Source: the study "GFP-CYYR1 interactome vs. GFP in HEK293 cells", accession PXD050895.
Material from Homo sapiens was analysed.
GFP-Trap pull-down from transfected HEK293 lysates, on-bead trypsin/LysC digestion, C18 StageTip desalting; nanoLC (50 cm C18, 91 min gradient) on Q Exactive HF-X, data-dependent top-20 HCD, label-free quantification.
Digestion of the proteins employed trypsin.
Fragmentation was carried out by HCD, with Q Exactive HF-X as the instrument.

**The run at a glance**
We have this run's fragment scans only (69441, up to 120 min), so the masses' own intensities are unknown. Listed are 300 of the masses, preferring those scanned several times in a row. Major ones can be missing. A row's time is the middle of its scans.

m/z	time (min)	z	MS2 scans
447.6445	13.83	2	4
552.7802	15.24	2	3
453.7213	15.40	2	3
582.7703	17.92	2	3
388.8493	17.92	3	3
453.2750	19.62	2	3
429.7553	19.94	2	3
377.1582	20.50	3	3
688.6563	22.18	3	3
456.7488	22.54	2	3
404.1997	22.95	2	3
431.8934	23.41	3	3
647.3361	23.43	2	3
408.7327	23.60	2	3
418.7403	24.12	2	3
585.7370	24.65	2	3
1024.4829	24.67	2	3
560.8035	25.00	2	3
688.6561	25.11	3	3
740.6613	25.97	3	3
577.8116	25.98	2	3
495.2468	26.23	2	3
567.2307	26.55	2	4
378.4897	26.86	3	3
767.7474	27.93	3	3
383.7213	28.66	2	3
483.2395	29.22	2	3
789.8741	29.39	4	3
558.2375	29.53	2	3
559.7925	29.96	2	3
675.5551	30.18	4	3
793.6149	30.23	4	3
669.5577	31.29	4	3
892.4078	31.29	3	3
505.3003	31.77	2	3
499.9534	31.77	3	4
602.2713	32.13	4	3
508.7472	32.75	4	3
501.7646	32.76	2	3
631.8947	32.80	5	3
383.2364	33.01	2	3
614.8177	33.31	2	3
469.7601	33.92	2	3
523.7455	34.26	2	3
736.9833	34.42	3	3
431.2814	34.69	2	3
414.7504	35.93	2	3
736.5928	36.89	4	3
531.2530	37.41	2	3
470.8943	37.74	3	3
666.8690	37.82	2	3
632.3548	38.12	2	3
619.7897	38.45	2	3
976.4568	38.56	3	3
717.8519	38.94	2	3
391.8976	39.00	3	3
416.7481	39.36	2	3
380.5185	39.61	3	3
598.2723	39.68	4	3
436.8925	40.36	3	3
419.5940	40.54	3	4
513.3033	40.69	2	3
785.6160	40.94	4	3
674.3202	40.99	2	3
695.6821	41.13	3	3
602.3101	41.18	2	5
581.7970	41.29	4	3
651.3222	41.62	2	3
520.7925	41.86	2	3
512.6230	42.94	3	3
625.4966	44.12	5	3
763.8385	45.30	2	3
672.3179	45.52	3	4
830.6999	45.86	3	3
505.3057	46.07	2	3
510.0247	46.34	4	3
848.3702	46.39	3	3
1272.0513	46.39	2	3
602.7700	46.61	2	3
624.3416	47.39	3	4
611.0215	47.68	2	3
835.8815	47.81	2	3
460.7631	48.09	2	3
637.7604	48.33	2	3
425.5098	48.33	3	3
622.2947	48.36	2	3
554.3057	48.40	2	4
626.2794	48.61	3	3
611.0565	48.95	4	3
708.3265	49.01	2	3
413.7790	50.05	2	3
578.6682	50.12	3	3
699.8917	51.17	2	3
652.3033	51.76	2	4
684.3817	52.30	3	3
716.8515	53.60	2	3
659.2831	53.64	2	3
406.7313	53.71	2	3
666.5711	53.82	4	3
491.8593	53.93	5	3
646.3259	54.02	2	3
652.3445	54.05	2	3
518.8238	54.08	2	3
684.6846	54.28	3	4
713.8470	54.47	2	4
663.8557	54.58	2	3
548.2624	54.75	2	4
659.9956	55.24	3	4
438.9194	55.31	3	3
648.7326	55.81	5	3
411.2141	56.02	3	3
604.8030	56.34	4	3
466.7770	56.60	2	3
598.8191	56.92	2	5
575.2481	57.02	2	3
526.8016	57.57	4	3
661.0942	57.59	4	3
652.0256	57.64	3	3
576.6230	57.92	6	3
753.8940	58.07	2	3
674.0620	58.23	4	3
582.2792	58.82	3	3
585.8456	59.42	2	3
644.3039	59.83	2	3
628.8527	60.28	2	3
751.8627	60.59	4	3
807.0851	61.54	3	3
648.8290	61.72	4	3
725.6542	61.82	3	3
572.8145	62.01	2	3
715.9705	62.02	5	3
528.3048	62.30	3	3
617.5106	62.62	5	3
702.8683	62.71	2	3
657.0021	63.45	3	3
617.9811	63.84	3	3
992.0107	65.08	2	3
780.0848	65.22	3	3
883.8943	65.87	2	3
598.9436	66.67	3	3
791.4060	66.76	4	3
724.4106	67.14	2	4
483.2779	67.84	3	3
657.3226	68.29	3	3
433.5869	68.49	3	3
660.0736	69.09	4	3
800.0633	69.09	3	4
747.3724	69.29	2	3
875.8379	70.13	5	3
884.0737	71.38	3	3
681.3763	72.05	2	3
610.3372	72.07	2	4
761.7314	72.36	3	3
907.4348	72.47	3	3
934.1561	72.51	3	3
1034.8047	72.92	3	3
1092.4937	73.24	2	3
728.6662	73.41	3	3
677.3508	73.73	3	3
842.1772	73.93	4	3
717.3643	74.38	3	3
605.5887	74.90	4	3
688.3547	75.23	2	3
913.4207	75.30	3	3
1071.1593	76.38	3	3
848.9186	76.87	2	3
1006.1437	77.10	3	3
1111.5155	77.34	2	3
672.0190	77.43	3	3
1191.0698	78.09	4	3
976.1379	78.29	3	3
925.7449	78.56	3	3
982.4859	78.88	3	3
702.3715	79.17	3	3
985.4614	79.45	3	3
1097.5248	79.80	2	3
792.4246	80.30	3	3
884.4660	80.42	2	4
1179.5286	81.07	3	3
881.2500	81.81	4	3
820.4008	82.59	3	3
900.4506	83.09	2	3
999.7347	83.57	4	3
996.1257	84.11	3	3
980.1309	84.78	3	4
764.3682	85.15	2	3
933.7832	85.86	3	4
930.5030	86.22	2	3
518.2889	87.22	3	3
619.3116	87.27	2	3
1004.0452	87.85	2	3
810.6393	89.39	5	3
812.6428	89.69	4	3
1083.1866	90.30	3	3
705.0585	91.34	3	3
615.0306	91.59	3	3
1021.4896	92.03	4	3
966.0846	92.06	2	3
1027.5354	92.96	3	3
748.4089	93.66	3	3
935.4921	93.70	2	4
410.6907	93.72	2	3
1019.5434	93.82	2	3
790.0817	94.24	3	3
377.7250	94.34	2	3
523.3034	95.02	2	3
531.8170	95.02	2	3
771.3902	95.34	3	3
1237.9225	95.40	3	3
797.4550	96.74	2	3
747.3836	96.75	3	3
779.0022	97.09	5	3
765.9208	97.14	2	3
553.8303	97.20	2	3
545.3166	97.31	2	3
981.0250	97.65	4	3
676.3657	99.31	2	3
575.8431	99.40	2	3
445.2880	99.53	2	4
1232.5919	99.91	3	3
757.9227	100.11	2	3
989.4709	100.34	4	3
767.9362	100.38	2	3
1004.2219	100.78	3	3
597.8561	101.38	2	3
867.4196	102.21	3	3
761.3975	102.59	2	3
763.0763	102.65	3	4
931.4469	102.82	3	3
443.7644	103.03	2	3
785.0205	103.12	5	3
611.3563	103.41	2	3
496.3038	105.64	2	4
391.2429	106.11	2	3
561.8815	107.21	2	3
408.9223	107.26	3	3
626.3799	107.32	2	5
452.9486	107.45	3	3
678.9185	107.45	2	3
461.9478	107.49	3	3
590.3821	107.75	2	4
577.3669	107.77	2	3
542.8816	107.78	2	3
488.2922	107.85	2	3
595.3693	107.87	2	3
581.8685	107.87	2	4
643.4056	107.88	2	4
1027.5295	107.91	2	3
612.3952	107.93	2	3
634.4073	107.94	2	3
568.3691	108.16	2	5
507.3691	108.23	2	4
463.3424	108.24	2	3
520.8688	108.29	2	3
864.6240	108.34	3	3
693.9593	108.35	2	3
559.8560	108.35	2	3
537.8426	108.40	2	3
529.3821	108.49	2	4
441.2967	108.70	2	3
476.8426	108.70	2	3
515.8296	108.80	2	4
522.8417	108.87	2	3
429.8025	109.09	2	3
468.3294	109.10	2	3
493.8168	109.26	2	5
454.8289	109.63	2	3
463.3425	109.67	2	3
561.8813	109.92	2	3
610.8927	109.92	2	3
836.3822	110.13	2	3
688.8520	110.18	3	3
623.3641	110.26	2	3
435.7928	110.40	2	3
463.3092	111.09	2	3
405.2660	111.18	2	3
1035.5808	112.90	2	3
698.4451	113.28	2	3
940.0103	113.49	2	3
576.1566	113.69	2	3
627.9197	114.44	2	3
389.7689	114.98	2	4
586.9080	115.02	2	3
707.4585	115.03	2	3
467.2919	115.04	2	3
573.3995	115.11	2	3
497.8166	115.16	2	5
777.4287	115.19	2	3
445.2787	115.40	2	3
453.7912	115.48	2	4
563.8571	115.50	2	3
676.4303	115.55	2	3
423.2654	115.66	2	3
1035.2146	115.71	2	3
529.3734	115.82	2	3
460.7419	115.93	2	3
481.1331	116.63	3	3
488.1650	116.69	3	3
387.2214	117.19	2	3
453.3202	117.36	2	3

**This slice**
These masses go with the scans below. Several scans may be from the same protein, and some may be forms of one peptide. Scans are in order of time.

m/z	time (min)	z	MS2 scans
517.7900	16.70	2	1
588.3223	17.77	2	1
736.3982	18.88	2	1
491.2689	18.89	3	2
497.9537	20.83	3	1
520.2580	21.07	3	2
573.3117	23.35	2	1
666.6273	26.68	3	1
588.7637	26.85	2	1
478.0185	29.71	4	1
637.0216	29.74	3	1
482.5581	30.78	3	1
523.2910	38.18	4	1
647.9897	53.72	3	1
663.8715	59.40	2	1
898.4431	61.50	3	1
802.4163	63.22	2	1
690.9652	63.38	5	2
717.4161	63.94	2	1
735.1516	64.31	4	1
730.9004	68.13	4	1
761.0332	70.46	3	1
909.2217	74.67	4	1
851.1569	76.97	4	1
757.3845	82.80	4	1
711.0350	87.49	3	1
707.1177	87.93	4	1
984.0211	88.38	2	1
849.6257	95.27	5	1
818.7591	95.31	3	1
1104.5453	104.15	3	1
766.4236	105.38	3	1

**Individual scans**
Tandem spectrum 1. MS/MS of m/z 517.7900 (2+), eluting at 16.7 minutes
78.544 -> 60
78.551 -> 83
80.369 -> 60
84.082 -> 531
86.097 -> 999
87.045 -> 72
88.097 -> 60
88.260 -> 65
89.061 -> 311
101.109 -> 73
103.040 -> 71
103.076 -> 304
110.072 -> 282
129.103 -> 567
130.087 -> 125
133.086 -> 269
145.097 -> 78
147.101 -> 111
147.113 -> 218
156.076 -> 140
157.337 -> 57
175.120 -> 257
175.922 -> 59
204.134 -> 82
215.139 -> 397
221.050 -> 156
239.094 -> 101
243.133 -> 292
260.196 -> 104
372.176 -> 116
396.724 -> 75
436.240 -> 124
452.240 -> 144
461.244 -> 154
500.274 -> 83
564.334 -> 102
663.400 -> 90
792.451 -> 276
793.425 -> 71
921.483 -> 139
Putative IDs:
* IEEVKSTTK (0.99)
Source protein: RuvB-like 1 (RUVBL1, Q9Y265)
Interpreted peaks:
mz,ion
84.082,imm K-NH3
86.097,imm L/I
129.103,y1-H2O+
130.087,y1-NH3+
147.113,y1+
215.139,a2+
243.133,b2+
372.176,b3+
396.724,y7++
436.240,y4+
452.240,y8-H2O++
461.244,y8++
564.334,y5+
663.400,y6+
792.451,y7+
921.483,y8+

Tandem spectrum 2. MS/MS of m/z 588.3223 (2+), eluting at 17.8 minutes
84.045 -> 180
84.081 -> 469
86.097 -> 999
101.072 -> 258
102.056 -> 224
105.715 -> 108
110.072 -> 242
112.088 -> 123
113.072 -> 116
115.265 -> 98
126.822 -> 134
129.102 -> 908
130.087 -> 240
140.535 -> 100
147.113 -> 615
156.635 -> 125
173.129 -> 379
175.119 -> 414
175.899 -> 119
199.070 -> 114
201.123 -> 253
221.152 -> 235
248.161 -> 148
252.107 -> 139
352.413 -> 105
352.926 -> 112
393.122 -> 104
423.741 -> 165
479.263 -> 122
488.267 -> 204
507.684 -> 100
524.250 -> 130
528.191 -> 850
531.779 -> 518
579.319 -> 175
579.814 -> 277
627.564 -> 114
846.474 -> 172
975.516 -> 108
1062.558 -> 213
Putative IDs:
* LSETVRQNTK (0.99)
Source protein: Lymphoid-specific helicase (HELLS, Q9NRZ9)
Interpreted peaks:
mz,ion
84.045,imm E-H2O
84.081,imm K-NH3
86.097,imm L/I
101.072,imm Q
102.056,imm E
112.088,imm R-NH3
129.102,y1-H2O+
130.087,y1-NH3+
147.113,y1+
173.129,a2+
201.123,b2+
248.161,y2+
423.741,y7++
479.263,y8-H2O++
488.267,y8++
531.779,y9++
579.319,p-H2O++
579.814,p-NH3++
846.474,y7+
975.516,y8+
1062.558,y9+

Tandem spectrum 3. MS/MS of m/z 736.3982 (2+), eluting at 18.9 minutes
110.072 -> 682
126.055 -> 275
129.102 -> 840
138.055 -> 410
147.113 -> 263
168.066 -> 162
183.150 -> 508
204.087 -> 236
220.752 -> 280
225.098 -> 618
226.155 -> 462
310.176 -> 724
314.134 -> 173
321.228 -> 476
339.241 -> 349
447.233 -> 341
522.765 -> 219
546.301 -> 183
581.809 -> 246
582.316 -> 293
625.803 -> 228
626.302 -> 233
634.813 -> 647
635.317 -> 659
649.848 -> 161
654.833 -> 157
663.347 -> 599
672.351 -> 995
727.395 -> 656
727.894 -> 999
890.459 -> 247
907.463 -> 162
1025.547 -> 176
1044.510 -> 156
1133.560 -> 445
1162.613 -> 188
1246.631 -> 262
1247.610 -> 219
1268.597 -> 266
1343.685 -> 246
Putative IDs:
* KPIGADSKEVHYK (0.99)
Source protein: Isoform 1 of Four and a half LIM domains protein 1 (FHL1, Q13642-1) (or a close relative)
Interpreted peaks:
mz,ion
110.072,imm H
129.102,y1-H2O+
147.113,y1+
226.155,b2+
310.176,y2+
321.228,b3-H2O+
339.241,b3+
447.233,y3+
546.301,y4+
581.809,b11++
582.316,b6+
654.833,b12-NH3++
663.347,b12++
672.351,y12++
727.395,p-H2O++
727.894,p-NH3++
890.459,y7+
1025.547,b10+
1133.560,y10+
1162.613,b11+
1246.631,y11+
1343.685,y12+

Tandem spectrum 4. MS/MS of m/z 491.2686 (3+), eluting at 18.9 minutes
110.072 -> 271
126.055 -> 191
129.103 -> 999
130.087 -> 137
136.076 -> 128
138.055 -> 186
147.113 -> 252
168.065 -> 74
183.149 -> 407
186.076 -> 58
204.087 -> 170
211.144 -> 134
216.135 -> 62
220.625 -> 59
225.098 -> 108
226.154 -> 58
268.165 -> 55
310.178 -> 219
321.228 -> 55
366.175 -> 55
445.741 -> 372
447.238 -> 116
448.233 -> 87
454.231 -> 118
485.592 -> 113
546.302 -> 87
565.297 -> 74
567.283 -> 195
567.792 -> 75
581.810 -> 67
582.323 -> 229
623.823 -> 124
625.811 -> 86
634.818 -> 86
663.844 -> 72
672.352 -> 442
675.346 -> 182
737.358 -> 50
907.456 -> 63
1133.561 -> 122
The same neutral mass as scan 3, in a different charge state and at about the same time. The peaks in common include that scan's b6+, b11++, y1+, y2+, y3+, y4+, y10+ and y12++.
Putative IDs:
* KPIGADSKEVHYK (0.99)
Source protein: Isoform 1 of Four and a half LIM domains protein 1 (FHL1, Q13642-1) (or a close relative)
Interpreted peaks:
mz,ion
110.072,imm H
129.103,y1-H2O+
130.087,y1-NH3+
136.076,imm Y
147.113,y1+
183.149,int. PI-CO
211.144,int. PI
216.135,int. SK
226.154,b2+
268.165,int. PIG
310.178,y2+
321.228,b3-H2O+
366.175,int. EVH
445.741,y7++
447.238,y3+
454.231,int. PIGAD
485.592,p-NH3+++
546.302,y4+
565.297,b6-NH3+
567.283,y10++
581.810,b11++
582.323,b6+
623.823,y11++
663.844,y12-NH3++
672.352,y12++
675.346,y5+
1133.561,y10+

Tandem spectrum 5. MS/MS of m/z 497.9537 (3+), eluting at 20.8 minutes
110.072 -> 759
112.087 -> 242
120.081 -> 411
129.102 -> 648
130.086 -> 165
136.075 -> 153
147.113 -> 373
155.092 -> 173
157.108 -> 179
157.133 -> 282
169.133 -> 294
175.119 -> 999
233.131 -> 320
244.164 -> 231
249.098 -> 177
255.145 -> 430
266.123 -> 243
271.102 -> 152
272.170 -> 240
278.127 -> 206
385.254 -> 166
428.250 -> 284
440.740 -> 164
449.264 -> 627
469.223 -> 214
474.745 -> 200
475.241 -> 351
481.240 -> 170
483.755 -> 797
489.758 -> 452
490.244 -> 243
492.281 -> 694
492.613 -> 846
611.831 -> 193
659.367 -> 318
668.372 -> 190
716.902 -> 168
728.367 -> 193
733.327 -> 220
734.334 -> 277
Putative IDs:
* RLLGRHEQVVER (0.90)
Source protein: Kinetochore protein Spc24 (SPC24, Q8NBT2)
Interpreted peaks:
mz,ion
110.072,imm H
112.087,imm R-NH3
157.108,y1-H2O+
175.119,y1+
492.281,p-NH3+++
492.613,p-NH3+++ 13C
611.831,y10++
659.367,b11++
668.372,y11++

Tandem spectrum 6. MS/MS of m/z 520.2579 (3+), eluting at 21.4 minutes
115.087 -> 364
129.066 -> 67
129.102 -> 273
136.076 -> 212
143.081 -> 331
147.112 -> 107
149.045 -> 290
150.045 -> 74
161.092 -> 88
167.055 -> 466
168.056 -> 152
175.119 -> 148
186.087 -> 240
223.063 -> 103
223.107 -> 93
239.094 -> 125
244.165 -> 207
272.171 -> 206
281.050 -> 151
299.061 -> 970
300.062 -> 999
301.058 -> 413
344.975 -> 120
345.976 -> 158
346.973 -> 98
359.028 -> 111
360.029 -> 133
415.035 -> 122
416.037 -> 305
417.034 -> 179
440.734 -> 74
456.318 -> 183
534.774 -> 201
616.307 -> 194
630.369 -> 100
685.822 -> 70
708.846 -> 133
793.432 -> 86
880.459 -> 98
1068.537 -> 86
Putative IDs:
* AAGQYSTSYAQQKR (0.99)
Source protein: Isoform 2 of Dynamin-like GTPase OPA1, mitochondrial (OPA1, O60313-2) (or a close relative)
Interpreted peaks:
mz,ion
115.087,a2+
136.076,imm Y
143.081,b2+
175.119,y1+
440.734,y7++
534.774,y9++
616.307,y10++
630.369,y5+
708.846,y12++
793.432,y6+
880.459,y7+
1068.537,y9+

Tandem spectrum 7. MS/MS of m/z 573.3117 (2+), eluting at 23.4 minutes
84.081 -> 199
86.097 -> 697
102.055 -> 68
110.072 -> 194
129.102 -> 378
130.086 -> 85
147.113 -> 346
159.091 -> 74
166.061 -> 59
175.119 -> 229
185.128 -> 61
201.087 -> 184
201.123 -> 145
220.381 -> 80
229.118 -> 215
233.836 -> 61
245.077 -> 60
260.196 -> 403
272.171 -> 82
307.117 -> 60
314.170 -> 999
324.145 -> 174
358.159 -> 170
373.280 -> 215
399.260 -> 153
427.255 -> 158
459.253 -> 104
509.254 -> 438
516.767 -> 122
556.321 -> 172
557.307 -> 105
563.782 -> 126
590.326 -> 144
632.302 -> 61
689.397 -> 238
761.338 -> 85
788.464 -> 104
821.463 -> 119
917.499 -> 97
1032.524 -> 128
Putative IDs:
* IDEVVSRAEK (0.99)
Source protein: RNA demethylase ALKBH5 (ALKBH5, Q6P6C2)
Interpreted peaks:
mz,ion
84.081,imm K-NH3
86.097,imm L/I
102.055,imm E
129.102,y1-H2O+
130.086,y1-NH3+
147.113,y1+
201.123,a2+
229.118,b2+
358.159,b3+
459.253,y8++
516.767,y9++
590.326,y5+
689.397,y6+
788.464,y7+
917.499,y8+
1032.524,y9+

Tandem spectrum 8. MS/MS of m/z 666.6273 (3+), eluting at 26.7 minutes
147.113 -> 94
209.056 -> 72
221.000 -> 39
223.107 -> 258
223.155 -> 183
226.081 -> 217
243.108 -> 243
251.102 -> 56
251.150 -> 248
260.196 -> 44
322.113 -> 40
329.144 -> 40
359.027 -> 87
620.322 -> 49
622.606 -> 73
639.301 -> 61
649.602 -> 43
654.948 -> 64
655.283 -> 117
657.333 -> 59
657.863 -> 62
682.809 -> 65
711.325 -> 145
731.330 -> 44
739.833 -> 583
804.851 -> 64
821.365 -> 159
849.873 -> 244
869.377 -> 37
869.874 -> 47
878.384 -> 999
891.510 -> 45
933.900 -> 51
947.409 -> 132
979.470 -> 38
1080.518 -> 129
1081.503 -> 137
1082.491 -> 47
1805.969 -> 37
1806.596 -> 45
Putative IDs:
* NQGGYGGSSSSSSYGSGRRF (0.90)
Source protein: Heterogeneous nuclear ribonucleoprotein A1 (HNRNPA1, P09651) (or a close relative)
Interpreted peaks:
mz,ion
223.107,int. SY-CO
226.081,b2-NH3+
243.108,b2+
251.102,int. SY
639.301,y12++
682.809,y13++
711.325,y14++
731.330,y15-NH3++
739.833,y15++
821.365,y16++
849.873,y17++
869.377,y18-H2O++
869.874,y18-NH3++
878.384,y18++
933.900,y19-NH3++

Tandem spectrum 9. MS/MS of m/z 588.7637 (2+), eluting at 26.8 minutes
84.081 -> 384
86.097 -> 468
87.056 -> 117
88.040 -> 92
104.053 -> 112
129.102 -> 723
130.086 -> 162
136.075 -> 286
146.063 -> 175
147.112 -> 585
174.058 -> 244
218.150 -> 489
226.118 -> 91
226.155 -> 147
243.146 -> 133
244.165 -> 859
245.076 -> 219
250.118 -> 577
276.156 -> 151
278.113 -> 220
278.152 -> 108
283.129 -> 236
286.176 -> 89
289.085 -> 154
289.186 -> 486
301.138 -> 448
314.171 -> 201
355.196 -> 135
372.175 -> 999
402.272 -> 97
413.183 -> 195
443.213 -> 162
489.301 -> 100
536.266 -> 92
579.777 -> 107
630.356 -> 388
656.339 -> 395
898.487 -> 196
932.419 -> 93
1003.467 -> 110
Putative IDs:
* [Acetyl]-MDEEPERTK (0.99)
Source protein: General transcription factor IIH subunit 2-like protein (GTF2H2C, Q6P1K8) (or a close relative)
Interpreted peaks:
mz,ion
84.081,imm K-NH3
88.040,imm D
104.053,imm M
129.102,y1-H2O+
130.086,y1-NH3+
146.063,a1+
147.112,y1+
174.058,b1+
289.085,b2+
630.356,y5+
1003.467,y8+

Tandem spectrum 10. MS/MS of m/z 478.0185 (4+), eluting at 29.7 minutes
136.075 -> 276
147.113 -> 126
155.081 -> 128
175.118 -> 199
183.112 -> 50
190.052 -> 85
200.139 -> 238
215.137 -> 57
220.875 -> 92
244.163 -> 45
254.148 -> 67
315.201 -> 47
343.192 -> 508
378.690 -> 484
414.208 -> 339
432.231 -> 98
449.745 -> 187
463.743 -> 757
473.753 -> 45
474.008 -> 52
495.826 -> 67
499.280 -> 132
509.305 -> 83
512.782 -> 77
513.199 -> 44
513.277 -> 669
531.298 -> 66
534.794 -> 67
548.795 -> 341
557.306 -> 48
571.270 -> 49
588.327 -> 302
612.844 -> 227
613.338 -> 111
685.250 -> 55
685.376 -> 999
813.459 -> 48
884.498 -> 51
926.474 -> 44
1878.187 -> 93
Putative IDs:
* RRAEAGDAVVAKPGVWAR (0.98)
Source protein: Mitochondrial import inner membrane translocase subunit Tim29 (TIMM29, Q9BSF4)
Interpreted peaks:
mz,ion
155.081,int. PG
175.118,y1+
200.139,int. AK
254.148,int. PGV
343.192,y6++
378.690,b7++
414.208,b8++
432.231,y3+
463.743,b9++
473.753,p-NH3++++
474.008,p-NH3++++ 13C
513.277,b10++
531.298,y4+
548.795,b11++
588.327,y5+
612.844,b12++
685.376,y6+
813.459,y7+
884.498,y8+
926.474,b9+

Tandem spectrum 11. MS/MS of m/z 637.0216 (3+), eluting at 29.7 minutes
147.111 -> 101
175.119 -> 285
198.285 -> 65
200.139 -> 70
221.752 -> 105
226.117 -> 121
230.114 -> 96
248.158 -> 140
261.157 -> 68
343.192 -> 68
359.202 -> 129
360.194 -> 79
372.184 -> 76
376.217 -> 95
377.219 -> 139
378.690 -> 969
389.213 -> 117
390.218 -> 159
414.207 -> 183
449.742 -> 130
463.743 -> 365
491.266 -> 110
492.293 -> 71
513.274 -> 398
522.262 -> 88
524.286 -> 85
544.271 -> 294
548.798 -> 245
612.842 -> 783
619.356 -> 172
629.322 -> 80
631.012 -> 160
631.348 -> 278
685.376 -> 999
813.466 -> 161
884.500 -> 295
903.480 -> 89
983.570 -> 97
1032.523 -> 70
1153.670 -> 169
Same neutral mass as scan 10, at another charge and at about the same time. Recurring here: that scan's b10++, b11++, b12++, y1+, y6+, y6++, y7+ and y8+.
Putative IDs:
* RRAEAGDAVVAKPGVWAR (0.90)
Source protein: Mitochondrial import inner membrane translocase subunit Tim29 (TIMM29, Q9BSF4)
Interpreted peaks:
mz,ion
175.119,y1+
200.139,int. AK
343.192,y6++
378.690,b7++
414.207,b8++
463.743,b9++
492.293,y9++
513.274,b10++
548.798,b11++
612.842,b12++
631.012,p-H2O+++
631.348,p-NH3+++
685.376,y6+
813.466,y7+
884.500,y8+
983.570,y9+
1153.670,y11+

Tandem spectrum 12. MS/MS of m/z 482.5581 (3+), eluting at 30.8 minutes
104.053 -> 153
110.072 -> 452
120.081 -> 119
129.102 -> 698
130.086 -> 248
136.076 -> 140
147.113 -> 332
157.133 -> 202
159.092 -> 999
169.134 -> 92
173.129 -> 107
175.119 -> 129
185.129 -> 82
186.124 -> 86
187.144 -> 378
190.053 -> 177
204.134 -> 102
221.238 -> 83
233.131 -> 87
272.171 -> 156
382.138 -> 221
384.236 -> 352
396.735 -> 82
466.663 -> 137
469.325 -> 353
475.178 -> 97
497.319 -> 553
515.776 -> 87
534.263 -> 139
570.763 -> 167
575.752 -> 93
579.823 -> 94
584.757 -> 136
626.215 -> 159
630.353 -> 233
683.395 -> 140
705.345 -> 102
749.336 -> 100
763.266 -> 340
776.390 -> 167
Putative IDs:
* RAVGIWHCGS[Dehydrated]CM[Oxidation]K (0.35)
Source protein: Large ribosomal subunit protein eL43 (RPL37A, P61513), if the peptide is right
Interpreted peaks:
mz,ion
104.053,imm M
110.072,imm H
129.102,y1-H2O+
130.086,y1-NH3+
147.113,y1+
159.092,imm W
382.138,y7++
384.236,b4+
466.663,y8-NH3++
469.325,a5+
475.178,y8++
497.319,b5+
626.215,y6+
683.395,b6+
763.266,y7+

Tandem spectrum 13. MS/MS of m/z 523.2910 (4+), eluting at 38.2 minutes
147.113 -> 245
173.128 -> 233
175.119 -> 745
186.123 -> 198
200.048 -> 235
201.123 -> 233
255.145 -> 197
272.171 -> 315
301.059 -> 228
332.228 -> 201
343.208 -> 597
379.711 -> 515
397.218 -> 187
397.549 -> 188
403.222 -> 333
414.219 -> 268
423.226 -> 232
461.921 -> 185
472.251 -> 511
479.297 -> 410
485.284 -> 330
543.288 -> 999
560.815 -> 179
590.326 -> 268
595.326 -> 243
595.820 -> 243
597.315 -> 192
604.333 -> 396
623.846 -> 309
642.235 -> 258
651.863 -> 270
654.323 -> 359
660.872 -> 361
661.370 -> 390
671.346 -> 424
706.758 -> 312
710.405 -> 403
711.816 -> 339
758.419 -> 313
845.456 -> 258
Putative IDs:
* KDRLALSQAHSLVQAEAPR (0.99)
Source protein: Mitochondrial import inner membrane translocase subunit Tim29 (TIMM29, Q9BSF4)
Interpreted peaks:
mz,ion
173.128,int. LS-CO
175.119,y1+
201.123,int. LS
255.145,y2-NH3+
272.171,y2+
343.208,y3+
403.222,b11+++
472.251,y4+
543.288,y5+
560.815,b10++
595.326,b11-H2O++
595.820,b11-NH3++
604.333,b11++
651.863,b12-H2O++
654.323,y6-NH3+
660.872,b12++
661.370,b12++ 13C
671.346,y6+
710.405,b13++

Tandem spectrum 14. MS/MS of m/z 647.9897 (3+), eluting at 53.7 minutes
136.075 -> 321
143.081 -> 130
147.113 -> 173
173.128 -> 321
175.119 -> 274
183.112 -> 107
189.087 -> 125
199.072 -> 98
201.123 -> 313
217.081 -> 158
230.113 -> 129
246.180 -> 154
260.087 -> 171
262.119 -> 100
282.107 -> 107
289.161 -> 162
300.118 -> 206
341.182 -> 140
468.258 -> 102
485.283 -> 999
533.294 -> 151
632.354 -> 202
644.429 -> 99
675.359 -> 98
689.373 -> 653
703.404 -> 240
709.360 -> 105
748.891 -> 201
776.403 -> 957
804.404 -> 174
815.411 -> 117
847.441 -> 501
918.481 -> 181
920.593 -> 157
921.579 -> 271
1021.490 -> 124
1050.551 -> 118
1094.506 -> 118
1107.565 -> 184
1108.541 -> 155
Putative IDs:
* [Acetyl]-SSTQFNKGPSYGLSAEVK (0.99)
Source protein: Calponin-2 (CNN2, Q99439)
Interpreted peaks:
mz,ion
136.075,imm Y
147.113,y1+
189.087,a2+
199.072,b2-H2O+
217.081,b2+
246.180,y2+
300.118,b3-H2O+
533.294,y5+
675.359,y13++
703.404,y7+
748.891,y14++
804.404,y15-NH3++
1050.551,y10+
1107.565,y11+

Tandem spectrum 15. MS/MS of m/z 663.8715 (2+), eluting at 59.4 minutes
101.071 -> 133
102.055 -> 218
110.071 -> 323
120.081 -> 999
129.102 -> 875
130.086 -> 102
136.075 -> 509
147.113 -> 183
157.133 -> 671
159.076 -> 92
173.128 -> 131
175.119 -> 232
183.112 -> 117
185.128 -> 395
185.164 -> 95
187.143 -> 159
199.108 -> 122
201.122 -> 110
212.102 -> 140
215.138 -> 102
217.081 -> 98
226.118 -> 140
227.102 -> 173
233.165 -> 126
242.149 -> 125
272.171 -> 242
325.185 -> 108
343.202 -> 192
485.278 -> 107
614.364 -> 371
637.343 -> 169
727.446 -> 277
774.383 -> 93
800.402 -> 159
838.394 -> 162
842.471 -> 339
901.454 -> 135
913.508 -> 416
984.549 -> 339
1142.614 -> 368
Putative IDs:
* ALGTAADLGTLAPR (0.99)
Source protein: Leukocyte receptor cluster member 9 (LENG9, Q96B70)
Interpreted peaks:
mz,ion
157.133,a2+
159.076,int. GT
175.119,y1+
185.128,b2+
187.143,int. TL-CO
215.138,int. TL
242.149,b3+
272.171,y2+
325.185,b4-H2O+
614.364,y6+
727.446,y7+
842.471,y8+
913.508,y9+
1142.614,y12+
Probably mixed in: KPGM[Oxidation]FFNPEESELDLTYGNRYK [z=4] - y1+ 147.113, y5+ 637.343, y6+ 800.402, b7+ 838.394, y7+ 901.454

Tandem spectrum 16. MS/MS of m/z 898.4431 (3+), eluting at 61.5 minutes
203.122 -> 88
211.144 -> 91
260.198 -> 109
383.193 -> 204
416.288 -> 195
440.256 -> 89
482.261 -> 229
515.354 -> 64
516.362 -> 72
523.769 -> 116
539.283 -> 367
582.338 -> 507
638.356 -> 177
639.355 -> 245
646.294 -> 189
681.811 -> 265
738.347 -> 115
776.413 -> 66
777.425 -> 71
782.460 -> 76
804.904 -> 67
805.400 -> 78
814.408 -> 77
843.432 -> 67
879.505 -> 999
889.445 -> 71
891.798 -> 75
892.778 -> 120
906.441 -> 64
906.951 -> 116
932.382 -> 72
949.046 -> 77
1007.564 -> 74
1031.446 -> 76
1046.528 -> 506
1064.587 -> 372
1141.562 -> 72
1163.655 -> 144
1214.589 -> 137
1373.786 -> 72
Putative IDs:
* INGKDSIEKEHVEEISELFYDAK (0.60)
Source protein: RuvB-like 1 (RUVBL1, Q9Y265), if the peptide is right
Interpreted peaks:
mz,ion
804.904,b14++
805.400,b14++ 13C
892.778,p-NH3+++
1214.589,y10+

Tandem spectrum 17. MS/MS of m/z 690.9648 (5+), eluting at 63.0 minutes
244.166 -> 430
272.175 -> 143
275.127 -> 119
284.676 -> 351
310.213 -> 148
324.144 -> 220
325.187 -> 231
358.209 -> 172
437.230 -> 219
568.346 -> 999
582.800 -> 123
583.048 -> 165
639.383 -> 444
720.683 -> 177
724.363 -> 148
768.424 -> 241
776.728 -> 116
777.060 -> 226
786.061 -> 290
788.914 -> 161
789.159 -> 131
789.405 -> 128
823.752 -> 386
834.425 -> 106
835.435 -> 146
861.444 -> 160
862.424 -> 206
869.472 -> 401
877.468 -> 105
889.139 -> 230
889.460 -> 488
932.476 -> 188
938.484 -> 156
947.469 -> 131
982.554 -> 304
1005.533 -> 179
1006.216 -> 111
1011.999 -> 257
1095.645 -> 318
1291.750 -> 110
Putative IDs:
* IWHHTFYNELRVAPEEHPVLLTEAPLNPK (0.90)
Source protein: Actin, cytoplasmic 2 (ACTG1, P63261) (or a close relative)
Interpreted peaks:
mz,ion
244.166,y2+
272.175,a2+
275.127,int. HH
284.676,y5++
310.213,int. PVL
324.144,int. WH
325.187,int. PLN
358.209,y3+
437.230,b3+
568.346,y5+
639.383,y6+
720.683,b17+++
768.424,y7+
786.061,b19+++
823.752,b20+++
834.425,b13++
835.435,y15-NH3++
861.444,b21+++
869.472,y8+
947.469,b15++
982.554,y9+
1005.533,y26+++
1011.999,b16++
1095.645,y10+
1291.750,y12+

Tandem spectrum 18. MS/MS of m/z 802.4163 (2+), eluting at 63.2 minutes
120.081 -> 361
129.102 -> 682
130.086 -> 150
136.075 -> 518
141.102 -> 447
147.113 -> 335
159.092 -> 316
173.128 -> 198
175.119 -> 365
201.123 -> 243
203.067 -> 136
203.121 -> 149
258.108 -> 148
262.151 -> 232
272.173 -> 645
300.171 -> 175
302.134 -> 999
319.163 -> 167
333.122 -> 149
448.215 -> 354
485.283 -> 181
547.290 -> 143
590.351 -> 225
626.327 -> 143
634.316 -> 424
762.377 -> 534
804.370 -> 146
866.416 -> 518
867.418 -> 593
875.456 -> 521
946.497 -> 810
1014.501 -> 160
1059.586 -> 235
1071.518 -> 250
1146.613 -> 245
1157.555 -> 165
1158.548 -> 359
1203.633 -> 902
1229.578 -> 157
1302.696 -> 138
Putative IDs:
* SDVVGSLALQSVGESR (0.99)
Source protein: NGFI-A-binding protein 1 (NAB1, Q13506)
Interpreted peaks:
mz,ion
173.128,int. SL-CO
175.119,y1+
201.123,int. SL
203.067,b2+
262.151,y2+
302.134,b3+
448.215,y4+
547.290,y5+
634.316,y6+
762.377,y7+
875.456,y8+
946.497,y9+
1059.586,y10+
1146.613,y11+
1203.633,y12+
1302.696,y13+

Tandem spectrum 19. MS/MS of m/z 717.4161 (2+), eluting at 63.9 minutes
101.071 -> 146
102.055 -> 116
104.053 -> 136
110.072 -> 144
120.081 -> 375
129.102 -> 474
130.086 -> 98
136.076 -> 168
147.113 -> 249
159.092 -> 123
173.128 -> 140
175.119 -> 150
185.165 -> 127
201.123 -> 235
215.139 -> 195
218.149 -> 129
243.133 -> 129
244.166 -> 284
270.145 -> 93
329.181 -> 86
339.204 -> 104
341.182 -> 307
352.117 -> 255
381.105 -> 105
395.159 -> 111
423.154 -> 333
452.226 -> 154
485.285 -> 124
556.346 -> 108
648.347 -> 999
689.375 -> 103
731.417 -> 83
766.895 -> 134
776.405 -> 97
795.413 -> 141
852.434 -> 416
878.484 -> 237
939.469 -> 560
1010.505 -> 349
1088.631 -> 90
Putative IDs:
* GRGVTFLFPIQAK (0.90)
Source protein: Nucleolar RNA helicase 2 (DDX21, Q9NR30)
Interpreted peaks:
mz,ion
101.071,imm Q
120.081,imm F
129.102,y1-H2O+
130.086,y1-NH3+
147.113,y1+
201.123,y2-NH3+
218.149,y2+
329.181,y3-NH3+
339.204,int. PIQ
556.346,y5+
731.417,b7+
878.484,b8+
1088.631,b10+

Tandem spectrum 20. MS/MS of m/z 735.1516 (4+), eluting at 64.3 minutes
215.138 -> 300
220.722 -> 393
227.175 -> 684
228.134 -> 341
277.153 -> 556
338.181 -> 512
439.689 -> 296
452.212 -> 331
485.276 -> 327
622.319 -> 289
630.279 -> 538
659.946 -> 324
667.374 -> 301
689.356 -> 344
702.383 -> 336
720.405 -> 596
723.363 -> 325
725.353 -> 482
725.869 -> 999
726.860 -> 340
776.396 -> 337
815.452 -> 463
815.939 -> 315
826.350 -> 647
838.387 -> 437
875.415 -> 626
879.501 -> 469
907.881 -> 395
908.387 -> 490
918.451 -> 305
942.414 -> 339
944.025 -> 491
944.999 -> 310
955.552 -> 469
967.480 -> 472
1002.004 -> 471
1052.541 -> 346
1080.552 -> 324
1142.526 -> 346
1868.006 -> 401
Putative IDs:
* ELHINLIPNKQDRTLTIVDTGIGM[Oxidation]TK at M+1 (0.90)
Source protein: Heat shock protein HSP 90-alpha (HSP90AA1, P07900)
Interpreted peaks:
mz,ion
215.138,a2+
228.134,int. GIG
452.212,y4+
622.319,y6+
667.374,b17+++
702.383,b6-H2O+
720.405,b6+
723.363,y7+
815.452,y22+++
838.387,y8+
944.025,b16++
1052.541,y19++

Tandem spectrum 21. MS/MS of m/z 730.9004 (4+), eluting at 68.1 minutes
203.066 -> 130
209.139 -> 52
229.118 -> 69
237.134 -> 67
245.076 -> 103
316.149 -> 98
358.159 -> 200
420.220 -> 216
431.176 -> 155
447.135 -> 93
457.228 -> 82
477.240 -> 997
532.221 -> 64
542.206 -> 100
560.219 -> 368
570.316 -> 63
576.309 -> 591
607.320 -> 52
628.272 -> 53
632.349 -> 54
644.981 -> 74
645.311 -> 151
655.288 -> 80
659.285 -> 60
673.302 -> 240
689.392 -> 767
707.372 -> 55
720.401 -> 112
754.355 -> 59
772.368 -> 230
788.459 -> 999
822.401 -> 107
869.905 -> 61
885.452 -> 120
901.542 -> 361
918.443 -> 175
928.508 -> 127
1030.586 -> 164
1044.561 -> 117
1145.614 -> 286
Putative IDs:
* ELHINLIPNKQDRTLTIVDTGIGMTK (0.60)
Source protein: Heat shock protein HSP 90-alpha (HSP90AA1, P07900), if the peptide is right
Interpreted peaks:
mz,ion
607.320,b5+
707.372,y7+
720.401,b6+
822.401,y8+
1044.561,y19++
Probably mixed in: SDIDEIVLVGGSTR [z=2] - b2+ 203.066, b3+ 316.149, y4+ 420.220, b4+ 431.176, y5+ 477.240, b5+ 560.219, y6+ 576.309, b6+ 673.302, y7+ 689.392, b7+ 772.368, y8+ 788.459, b8+ 885.452, y9+ 901.542, y10+ 1030.586, y11+ 1145.614

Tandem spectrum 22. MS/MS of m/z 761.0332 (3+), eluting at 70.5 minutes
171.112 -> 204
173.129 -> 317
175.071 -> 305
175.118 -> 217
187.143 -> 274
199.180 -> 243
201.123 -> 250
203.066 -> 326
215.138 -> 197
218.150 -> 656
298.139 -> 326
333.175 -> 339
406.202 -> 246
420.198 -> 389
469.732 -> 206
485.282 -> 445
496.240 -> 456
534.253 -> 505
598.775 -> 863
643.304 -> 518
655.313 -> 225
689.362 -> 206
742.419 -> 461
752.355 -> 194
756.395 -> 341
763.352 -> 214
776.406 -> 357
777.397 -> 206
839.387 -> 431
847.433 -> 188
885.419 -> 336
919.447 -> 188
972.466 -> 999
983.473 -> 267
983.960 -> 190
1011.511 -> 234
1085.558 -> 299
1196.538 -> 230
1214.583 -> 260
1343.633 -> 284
Putative IDs:
* DSIEKEHVEEISELFYDAK (0.99)
Source protein: RuvB-like 1 (RUVBL1, Q9Y265)
Interpreted peaks:
mz,ion
175.071,a2+
201.123,y2-NH3+
203.066,b2+
218.150,y2+
298.139,b3-H2O+
333.175,y3+
420.198,b7++
469.732,b8++
496.240,y4+
534.253,b9++
598.775,b10++
643.304,y5+
655.313,b11++
756.395,y6+
763.352,b13++
839.387,b7+
972.466,y8+
983.473,y16++
1085.558,y9+
1196.538,b10+
1214.583,y10+
1343.633,y11+

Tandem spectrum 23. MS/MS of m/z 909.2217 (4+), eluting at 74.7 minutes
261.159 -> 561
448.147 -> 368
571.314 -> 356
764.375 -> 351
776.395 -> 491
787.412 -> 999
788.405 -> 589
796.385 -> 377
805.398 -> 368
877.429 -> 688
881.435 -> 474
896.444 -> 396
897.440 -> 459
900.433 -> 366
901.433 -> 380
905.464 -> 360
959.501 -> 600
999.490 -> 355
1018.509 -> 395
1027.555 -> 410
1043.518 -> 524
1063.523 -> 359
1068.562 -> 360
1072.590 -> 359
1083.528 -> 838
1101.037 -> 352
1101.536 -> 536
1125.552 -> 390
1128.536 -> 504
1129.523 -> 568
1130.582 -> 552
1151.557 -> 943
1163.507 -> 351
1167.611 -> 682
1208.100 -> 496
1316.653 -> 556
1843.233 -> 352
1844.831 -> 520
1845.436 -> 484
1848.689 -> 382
Putative IDs:
* LFDEKYKPVVLTDDQVDQALWEEQVLQKEK (0.60)
Source protein: Mitochondrial import inner membrane translocase subunit Tim29 (TIMM29, Q9BSF4), if the peptide is right
Interpreted peaks:
mz,ion
261.159,b2+
796.385,b6+
1043.518,y17++
1101.037,y18++
1101.536,y18++ 13C
1151.557,y19++
1208.100,y20++

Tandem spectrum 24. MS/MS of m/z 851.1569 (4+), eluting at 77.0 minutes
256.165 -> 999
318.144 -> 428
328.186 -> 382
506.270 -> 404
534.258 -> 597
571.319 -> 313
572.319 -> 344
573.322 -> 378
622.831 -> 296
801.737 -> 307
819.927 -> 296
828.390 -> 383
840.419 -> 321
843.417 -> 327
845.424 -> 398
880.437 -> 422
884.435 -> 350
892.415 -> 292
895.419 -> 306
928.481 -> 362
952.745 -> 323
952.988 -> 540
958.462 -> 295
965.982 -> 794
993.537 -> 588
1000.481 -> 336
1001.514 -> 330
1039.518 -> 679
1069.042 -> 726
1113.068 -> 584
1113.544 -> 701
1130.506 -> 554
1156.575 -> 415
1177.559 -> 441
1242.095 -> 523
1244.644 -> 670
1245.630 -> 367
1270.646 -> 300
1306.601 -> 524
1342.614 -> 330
Putative IDs:
* AALMFANAEEEFFYEEQGKPEVLGGPDTRR (0.90)
Source protein: Isoform 2 of BRCA2 and CDKN1A-interacting protein (BCCIP, Q9P287-2) (or a close relative)
Interpreted peaks:
mz,ion
256.165,b3+
819.927,y15++
828.390,y21+++
965.982,y17++
1039.518,y18++
1113.068,y19++
1177.559,y20++
1242.095,y21++
1306.601,y22++
1342.614,b24-NH3++

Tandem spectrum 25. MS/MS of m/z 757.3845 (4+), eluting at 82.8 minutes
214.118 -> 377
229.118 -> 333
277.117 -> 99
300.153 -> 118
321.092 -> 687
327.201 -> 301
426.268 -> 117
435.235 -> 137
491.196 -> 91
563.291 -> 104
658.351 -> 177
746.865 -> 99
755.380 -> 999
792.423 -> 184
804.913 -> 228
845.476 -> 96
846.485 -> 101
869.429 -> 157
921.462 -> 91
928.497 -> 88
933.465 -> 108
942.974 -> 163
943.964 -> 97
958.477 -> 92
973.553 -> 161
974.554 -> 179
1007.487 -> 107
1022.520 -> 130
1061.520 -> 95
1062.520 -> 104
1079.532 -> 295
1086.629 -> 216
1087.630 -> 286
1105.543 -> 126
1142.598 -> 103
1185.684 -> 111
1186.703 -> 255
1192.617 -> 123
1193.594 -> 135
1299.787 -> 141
Putative IDs:
* VEALTKEELEFEVPFRDLGFNGAPYR (0.90)
Source protein: FACT complex subunit SPT16 (SUPT16H, Q9Y5B9)
Interpreted peaks:
mz,ion
229.118,b2+
300.153,b3+
435.235,y3+
563.291,y5+
746.865,y13-NH3++
755.380,y13++
804.913,y14++
869.429,y15++
933.465,y24+++
942.974,y16++
1007.487,y17++
1142.598,b10+

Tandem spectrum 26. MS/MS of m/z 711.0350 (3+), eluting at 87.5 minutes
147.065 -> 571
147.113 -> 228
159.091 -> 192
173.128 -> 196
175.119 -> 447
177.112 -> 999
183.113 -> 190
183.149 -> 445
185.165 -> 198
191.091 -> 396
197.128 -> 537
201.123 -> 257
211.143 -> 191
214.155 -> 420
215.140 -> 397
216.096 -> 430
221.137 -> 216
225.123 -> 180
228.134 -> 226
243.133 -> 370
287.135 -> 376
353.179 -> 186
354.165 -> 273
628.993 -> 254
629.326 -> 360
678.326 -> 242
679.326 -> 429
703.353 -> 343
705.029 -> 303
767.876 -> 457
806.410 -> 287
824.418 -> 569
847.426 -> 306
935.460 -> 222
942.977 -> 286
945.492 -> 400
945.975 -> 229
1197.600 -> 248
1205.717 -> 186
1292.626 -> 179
Putative IDs:
* QIEILELEDLEKECSLAR (0.99)
Source protein: Nuclear pore complex protein Nup160 (NUP160, Q12769)
Interpreted peaks:
mz,ion
175.119,y1+
214.155,a2+
225.123,b2-NH3+
353.179,b3-H2O+
354.165,b3-NH3+
678.326,y6+
703.353,y12++
705.029,p-H2O+++
767.876,y13++
806.410,y7+
824.418,y14++
935.460,y8+
945.492,y16++
1292.626,y11+

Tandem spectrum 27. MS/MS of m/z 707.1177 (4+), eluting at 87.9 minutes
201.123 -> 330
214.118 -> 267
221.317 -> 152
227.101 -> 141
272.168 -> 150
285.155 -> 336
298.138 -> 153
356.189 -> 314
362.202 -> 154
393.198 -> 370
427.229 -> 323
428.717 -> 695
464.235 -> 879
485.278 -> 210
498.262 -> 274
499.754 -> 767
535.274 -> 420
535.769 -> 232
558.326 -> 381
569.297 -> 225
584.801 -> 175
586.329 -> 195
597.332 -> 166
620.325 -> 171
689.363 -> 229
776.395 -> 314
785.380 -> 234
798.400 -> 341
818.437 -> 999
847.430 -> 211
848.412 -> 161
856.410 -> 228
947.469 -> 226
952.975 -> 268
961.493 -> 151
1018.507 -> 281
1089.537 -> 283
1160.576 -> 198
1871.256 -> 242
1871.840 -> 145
Putative IDs:
* AGSREAAAAAAAAVAAAAAAAAAAEPYPVSGAK (0.90)
Source protein: RNA demethylase ALKBH5 (ALKBH5, Q6P6C2)
Interpreted peaks:
mz,ion
201.123,y2-NH3+
214.118,int. AAA
227.101,int. EP
285.155,int. AAAA
298.138,int. AEP
362.202,y4+
393.198,b9++
428.717,b10++
464.235,b11++
499.754,b12++
535.274,b13++
558.326,y6+
584.801,b14++
620.325,b15++
785.380,b9+
818.437,y8+
856.410,b10+
947.469,y9+
1018.507,y10+
1089.537,y11+
1160.576,y12+

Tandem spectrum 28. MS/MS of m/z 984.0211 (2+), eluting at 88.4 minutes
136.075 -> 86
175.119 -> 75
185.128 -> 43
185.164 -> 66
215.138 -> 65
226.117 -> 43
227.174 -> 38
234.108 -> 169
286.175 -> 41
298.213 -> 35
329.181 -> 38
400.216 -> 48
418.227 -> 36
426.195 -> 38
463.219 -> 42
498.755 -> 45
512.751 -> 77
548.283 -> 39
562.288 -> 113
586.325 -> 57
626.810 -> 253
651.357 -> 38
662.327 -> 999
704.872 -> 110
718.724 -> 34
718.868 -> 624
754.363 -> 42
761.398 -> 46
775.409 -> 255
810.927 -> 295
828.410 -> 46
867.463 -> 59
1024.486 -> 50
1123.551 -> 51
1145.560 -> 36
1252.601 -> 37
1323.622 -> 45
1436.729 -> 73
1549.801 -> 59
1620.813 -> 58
Putative IDs:
* SLREHMGNVVEALIALTN (0.99)
Source protein: Huntingtin-interacting protein K (HYPK, Q9NX55)
Interpreted peaks:
mz,ion
185.128,int. AL
215.138,int. LT
227.174,int. LI
234.108,y2+
286.175,int. ALT
298.213,int. ALI
329.181,y3-H2O+
400.216,y4-H2O+
418.227,y4+
512.751,b9++
562.288,b10++
626.810,b11++
662.327,b12++
718.868,b13++
754.363,b6+
775.409,b14++
810.927,b15++
867.463,b16++
1024.486,b9+
1123.551,b10+
1252.601,b11+
1323.622,b12+
1436.729,b13+
1549.801,b14+

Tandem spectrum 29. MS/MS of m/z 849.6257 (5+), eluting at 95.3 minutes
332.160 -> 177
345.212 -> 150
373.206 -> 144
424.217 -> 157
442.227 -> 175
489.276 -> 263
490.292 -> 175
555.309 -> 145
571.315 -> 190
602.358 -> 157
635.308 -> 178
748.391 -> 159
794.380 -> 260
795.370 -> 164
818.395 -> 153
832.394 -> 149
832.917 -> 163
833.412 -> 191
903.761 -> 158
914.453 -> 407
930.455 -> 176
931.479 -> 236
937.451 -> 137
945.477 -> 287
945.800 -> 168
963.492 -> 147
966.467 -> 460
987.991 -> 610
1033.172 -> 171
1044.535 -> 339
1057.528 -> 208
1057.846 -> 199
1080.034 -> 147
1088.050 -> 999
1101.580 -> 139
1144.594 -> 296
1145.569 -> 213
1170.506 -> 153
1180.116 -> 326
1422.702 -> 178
Putative IDs:
* YSVWIGGSILASLSTFQQM[Oxidation]WISKQEYDESGPSIVHRK (0.60)
Source protein: Actin, cytoplasmic 2 (ACTG1, P63261) (or a close relative), if the peptide is right
Interpreted peaks:
mz,ion
332.160,b3-H2O+
555.309,y10++
832.394,b8-H2O+
903.761,y22+++
930.455,y16++
937.451,y23+++
945.477,b9-H2O+
963.492,b9+
966.467,y24+++
1033.172,y26+++
1080.034,y18++

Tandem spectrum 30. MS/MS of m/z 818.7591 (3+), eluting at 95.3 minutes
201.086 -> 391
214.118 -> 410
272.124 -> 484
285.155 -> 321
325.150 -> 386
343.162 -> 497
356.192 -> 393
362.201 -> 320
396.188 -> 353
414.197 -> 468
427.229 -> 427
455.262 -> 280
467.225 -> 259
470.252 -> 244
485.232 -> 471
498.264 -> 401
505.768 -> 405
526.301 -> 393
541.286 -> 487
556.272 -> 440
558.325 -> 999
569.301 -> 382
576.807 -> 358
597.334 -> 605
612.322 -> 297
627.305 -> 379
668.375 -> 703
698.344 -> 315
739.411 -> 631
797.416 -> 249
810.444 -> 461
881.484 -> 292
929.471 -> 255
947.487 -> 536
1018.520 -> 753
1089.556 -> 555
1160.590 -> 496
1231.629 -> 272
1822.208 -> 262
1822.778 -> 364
Against scan 27, this peptide measures about 371.19 Da lighter. Shared peaks include that scan's y4+, y6+, y9+, y10+, y11+ and y12+. Moved by the same mass: that scan's b9+ to 414.197 (b5+ here), b10+ to 485.232 (b6+ here).
Putative IDs:
* EAAAAAAAAVAAAAAAAAAAEPYPVSGAK (0.99)
Source protein: RNA demethylase ALKBH5 (ALKBH5, Q6P6C2)
Interpreted peaks:
mz,ion
201.086,b2+
214.118,int. AAA
272.124,b3+
285.155,int. AAAA
325.150,b4-H2O+
343.162,b4+
362.201,y4+
396.188,b5-H2O+
414.197,b5+
467.225,b6-H2O+
485.232,b6+
556.272,b7+
558.325,y6+
627.305,b8+
698.344,b9+
797.416,b10+
929.471,y9-H2O+
947.487,y9+
1018.520,y10+
1089.556,y11+
1160.590,y12+
1231.629,y13+

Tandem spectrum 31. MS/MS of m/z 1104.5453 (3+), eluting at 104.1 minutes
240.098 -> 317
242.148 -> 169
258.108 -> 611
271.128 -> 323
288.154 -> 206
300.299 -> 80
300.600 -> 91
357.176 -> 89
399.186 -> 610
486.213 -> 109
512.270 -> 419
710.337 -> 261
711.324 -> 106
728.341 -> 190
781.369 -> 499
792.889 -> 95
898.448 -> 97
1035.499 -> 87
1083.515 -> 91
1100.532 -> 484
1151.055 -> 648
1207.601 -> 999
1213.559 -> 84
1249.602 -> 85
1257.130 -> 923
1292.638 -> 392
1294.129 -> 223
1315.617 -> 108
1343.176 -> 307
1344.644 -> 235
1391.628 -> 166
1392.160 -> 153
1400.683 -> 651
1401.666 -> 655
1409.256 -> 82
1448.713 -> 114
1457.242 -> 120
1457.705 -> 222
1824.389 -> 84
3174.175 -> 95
Putative IDs:
* [Acetyl]-VEQLDTAVITPAMLEEEEQLEAAGLERER (0.90)
Source protein: Lymphoid-specific helicase (HELLS, Q9NRZ9)
Interpreted peaks:
mz,ion
240.098,int. EQ-H2O
242.148,int. QL
258.108,int. EQ
271.128,b2+
357.176,int. QLD
399.186,b3+
512.270,b4+
710.337,b6-H2O+
711.324,b6-NH3+
728.341,b6+
781.369,b7-H2O+
898.448,b8+
1100.532,y19++
1151.055,y20++
1207.601,y21++
1257.130,y22++
1292.638,y23++
1343.176,y24++
1392.160,y25-NH3++
1400.683,y25++
1448.713,y26-NH3++
1457.242,y26++

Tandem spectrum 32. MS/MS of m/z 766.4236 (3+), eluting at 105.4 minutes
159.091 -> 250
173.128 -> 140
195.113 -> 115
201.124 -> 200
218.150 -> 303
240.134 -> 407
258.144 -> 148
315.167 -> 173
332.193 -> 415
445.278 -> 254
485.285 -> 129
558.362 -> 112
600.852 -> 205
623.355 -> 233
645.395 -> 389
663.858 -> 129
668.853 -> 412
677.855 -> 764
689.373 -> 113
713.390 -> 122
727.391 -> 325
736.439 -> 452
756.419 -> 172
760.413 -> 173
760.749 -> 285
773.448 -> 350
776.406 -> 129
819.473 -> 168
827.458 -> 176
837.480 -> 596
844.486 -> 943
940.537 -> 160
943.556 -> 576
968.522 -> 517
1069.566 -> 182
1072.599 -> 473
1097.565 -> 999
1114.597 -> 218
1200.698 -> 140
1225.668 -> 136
Putative IDs:
* [Gln->pyro-Glu]-QLREILTMEKEVAQSLLNAK (0.99)
Source protein: Kinetochore protein Spc24 (SPC24, Q8NBT2)
Interpreted peaks:
mz,ion
201.124,y2-NH3+
218.150,y2+
240.134,int. EK-H2O
258.144,int. EK
315.167,y3-NH3+
332.193,y3+
445.278,y4+
558.362,y5+
600.852,y11++
623.355,b5+
645.395,y6+
668.853,b11-H2O++
677.855,b11++
727.391,b12++
736.439,b6+
756.419,y7-NH3+
760.413,p-H2O+++
760.749,p-NH3+++
773.448,y7+
819.473,b7-H2O+
827.458,y8-NH3+
837.480,b7+
844.486,y8+
943.556,y9+
968.522,b8+
1069.566,a9+
1072.599,y10+
1097.565,b9+
1200.698,y11+
1225.668,b10+

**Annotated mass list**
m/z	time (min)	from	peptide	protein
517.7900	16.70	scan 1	IEEVKSTTK	RUVBL1
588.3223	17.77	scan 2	LSETVRQNTK	HELLS
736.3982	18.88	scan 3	KPIGADSKEVHYK	FHL1 (or a close relative)
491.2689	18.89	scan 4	KPIGADSKEVHYK	FHL1 (or a close relative)
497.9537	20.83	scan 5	RLLGRHEQVVER	SPC24
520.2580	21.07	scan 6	AAGQYSTSYAQQKR	OPA1 (or a close relative)
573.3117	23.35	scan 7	IDEVVSRAEK	ALKBH5
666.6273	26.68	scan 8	NQGGYGGSSSSSSYGSGRRF	HNRNPA1 (or a close relative)
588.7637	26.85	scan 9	[Acetyl]-MDEEPERTK	GTF2H2C (or a close relative)
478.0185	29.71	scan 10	RRAEAGDAVVAKPGVWAR	TIMM29
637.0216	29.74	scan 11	RRAEAGDAVVAKPGVWAR	TIMM29
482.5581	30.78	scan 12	RAVGIWHCGS[Dehydrated]CM[Oxidation]K (only a guess)	RPL37A, if the peptide is right
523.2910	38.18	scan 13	KDRLALSQAHSLVQAEAPR	TIMM29
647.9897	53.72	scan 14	[Acetyl]-SSTQFNKGPSYGLSAEVK	CNN2
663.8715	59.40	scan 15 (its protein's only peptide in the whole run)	ALGTAADLGTLAPR	LENG9 (rests on one peptide)
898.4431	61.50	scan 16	INGKDSIEKEHVEEISELFYDAK (uncertain)	RUVBL1, if the peptide is right
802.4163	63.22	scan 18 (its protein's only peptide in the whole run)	SDVVGSLALQSVGESR	NAB1 (rests on one peptide)
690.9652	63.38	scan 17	IWHHTFYNELRVAPEEHPVLLTEAPLNPK	ACTG1 (or a close relative)
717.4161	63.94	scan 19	GRGVTFLFPIQAK	DDX21
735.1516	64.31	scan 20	ELHINLIPNKQDRTLTIVDTGIGM[Oxidation]TK at M+1	HSP90AA1
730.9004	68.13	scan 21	ELHINLIPNKQDRTLTIVDTGIGMTK (uncertain)	HSP90AA1, if the peptide is right
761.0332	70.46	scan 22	DSIEKEHVEEISELFYDAK	RUVBL1
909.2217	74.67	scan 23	LFDEKYKPVVLTDDQVDQALWEEQVLQKEK (uncertain)	TIMM29, if the peptide is right
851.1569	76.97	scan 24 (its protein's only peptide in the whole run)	AALMFANAEEEFFYEEQGKPEVLGGPDTRR	BCCIP (or a close relative) (rests on one peptide)
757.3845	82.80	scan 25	VEALTKEELEFEVPFRDLGFNGAPYR	SUPT16H
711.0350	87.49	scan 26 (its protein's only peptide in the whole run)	QIEILELEDLEKECSLAR	NUP160 (rests on one peptide)
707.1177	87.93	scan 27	AGSREAAAAAAAAVAAAAAAAAAAEPYPVSGAK	ALKBH5
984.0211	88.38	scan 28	SLREHMGNVVEALIALTN	HYPK
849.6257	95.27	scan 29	YSVWIGGSILASLSTFQQM[Oxidation]WISKQEYDESGPSIVHRK (uncertain)	ACTG1 (or a close relative), if the peptide is right
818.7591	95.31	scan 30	EAAAAAAAAVAAAAAAAAAAEPYPVSGAK	ALKBH5
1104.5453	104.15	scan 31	[Acetyl]-VEQLDTAVITPAMLEEEEQLEAAGLERER	HELLS
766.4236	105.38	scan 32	[Gln->pyro-Glu]-QLREILTMEKEVAQSLLNAK	SPC24

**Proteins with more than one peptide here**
- Scans 1 and 22: 2 peptides of RuvB-like 1 (RUVBL1, Q9Y265). These scans cover residues 3-11 and 423-441 of its 456 residues. Scan 16 may belong here too.
- Scans 2 and 31: 2 peptides of Lymphoid-specific helicase (HELLS, Q9NRZ9). These scans cover residues 18-46 and 187-196 of its 838 residues.
- Scans 5 and 32: 2 peptides of Kinetochore protein Spc24 (SPC24, Q8NBT2). These scans cover residues 29-40 and 51-70 of its 197 residues.
- Scans 7, 27 and 30: 3 peptides of RNA demethylase ALKBH5 (ALKBH5, Q6P6C2). These scans cover residues 25-57 and 107-116 of its 394 residues.
- Scans 10, 11 and 13: 2 peptides of Mitochondrial import inner membrane translocase subunit Tim29 (TIMM29, Q9BSF4). These scans cover residues 13-30 and 242-260 of its 260 residues. Scan 23 may belong here too.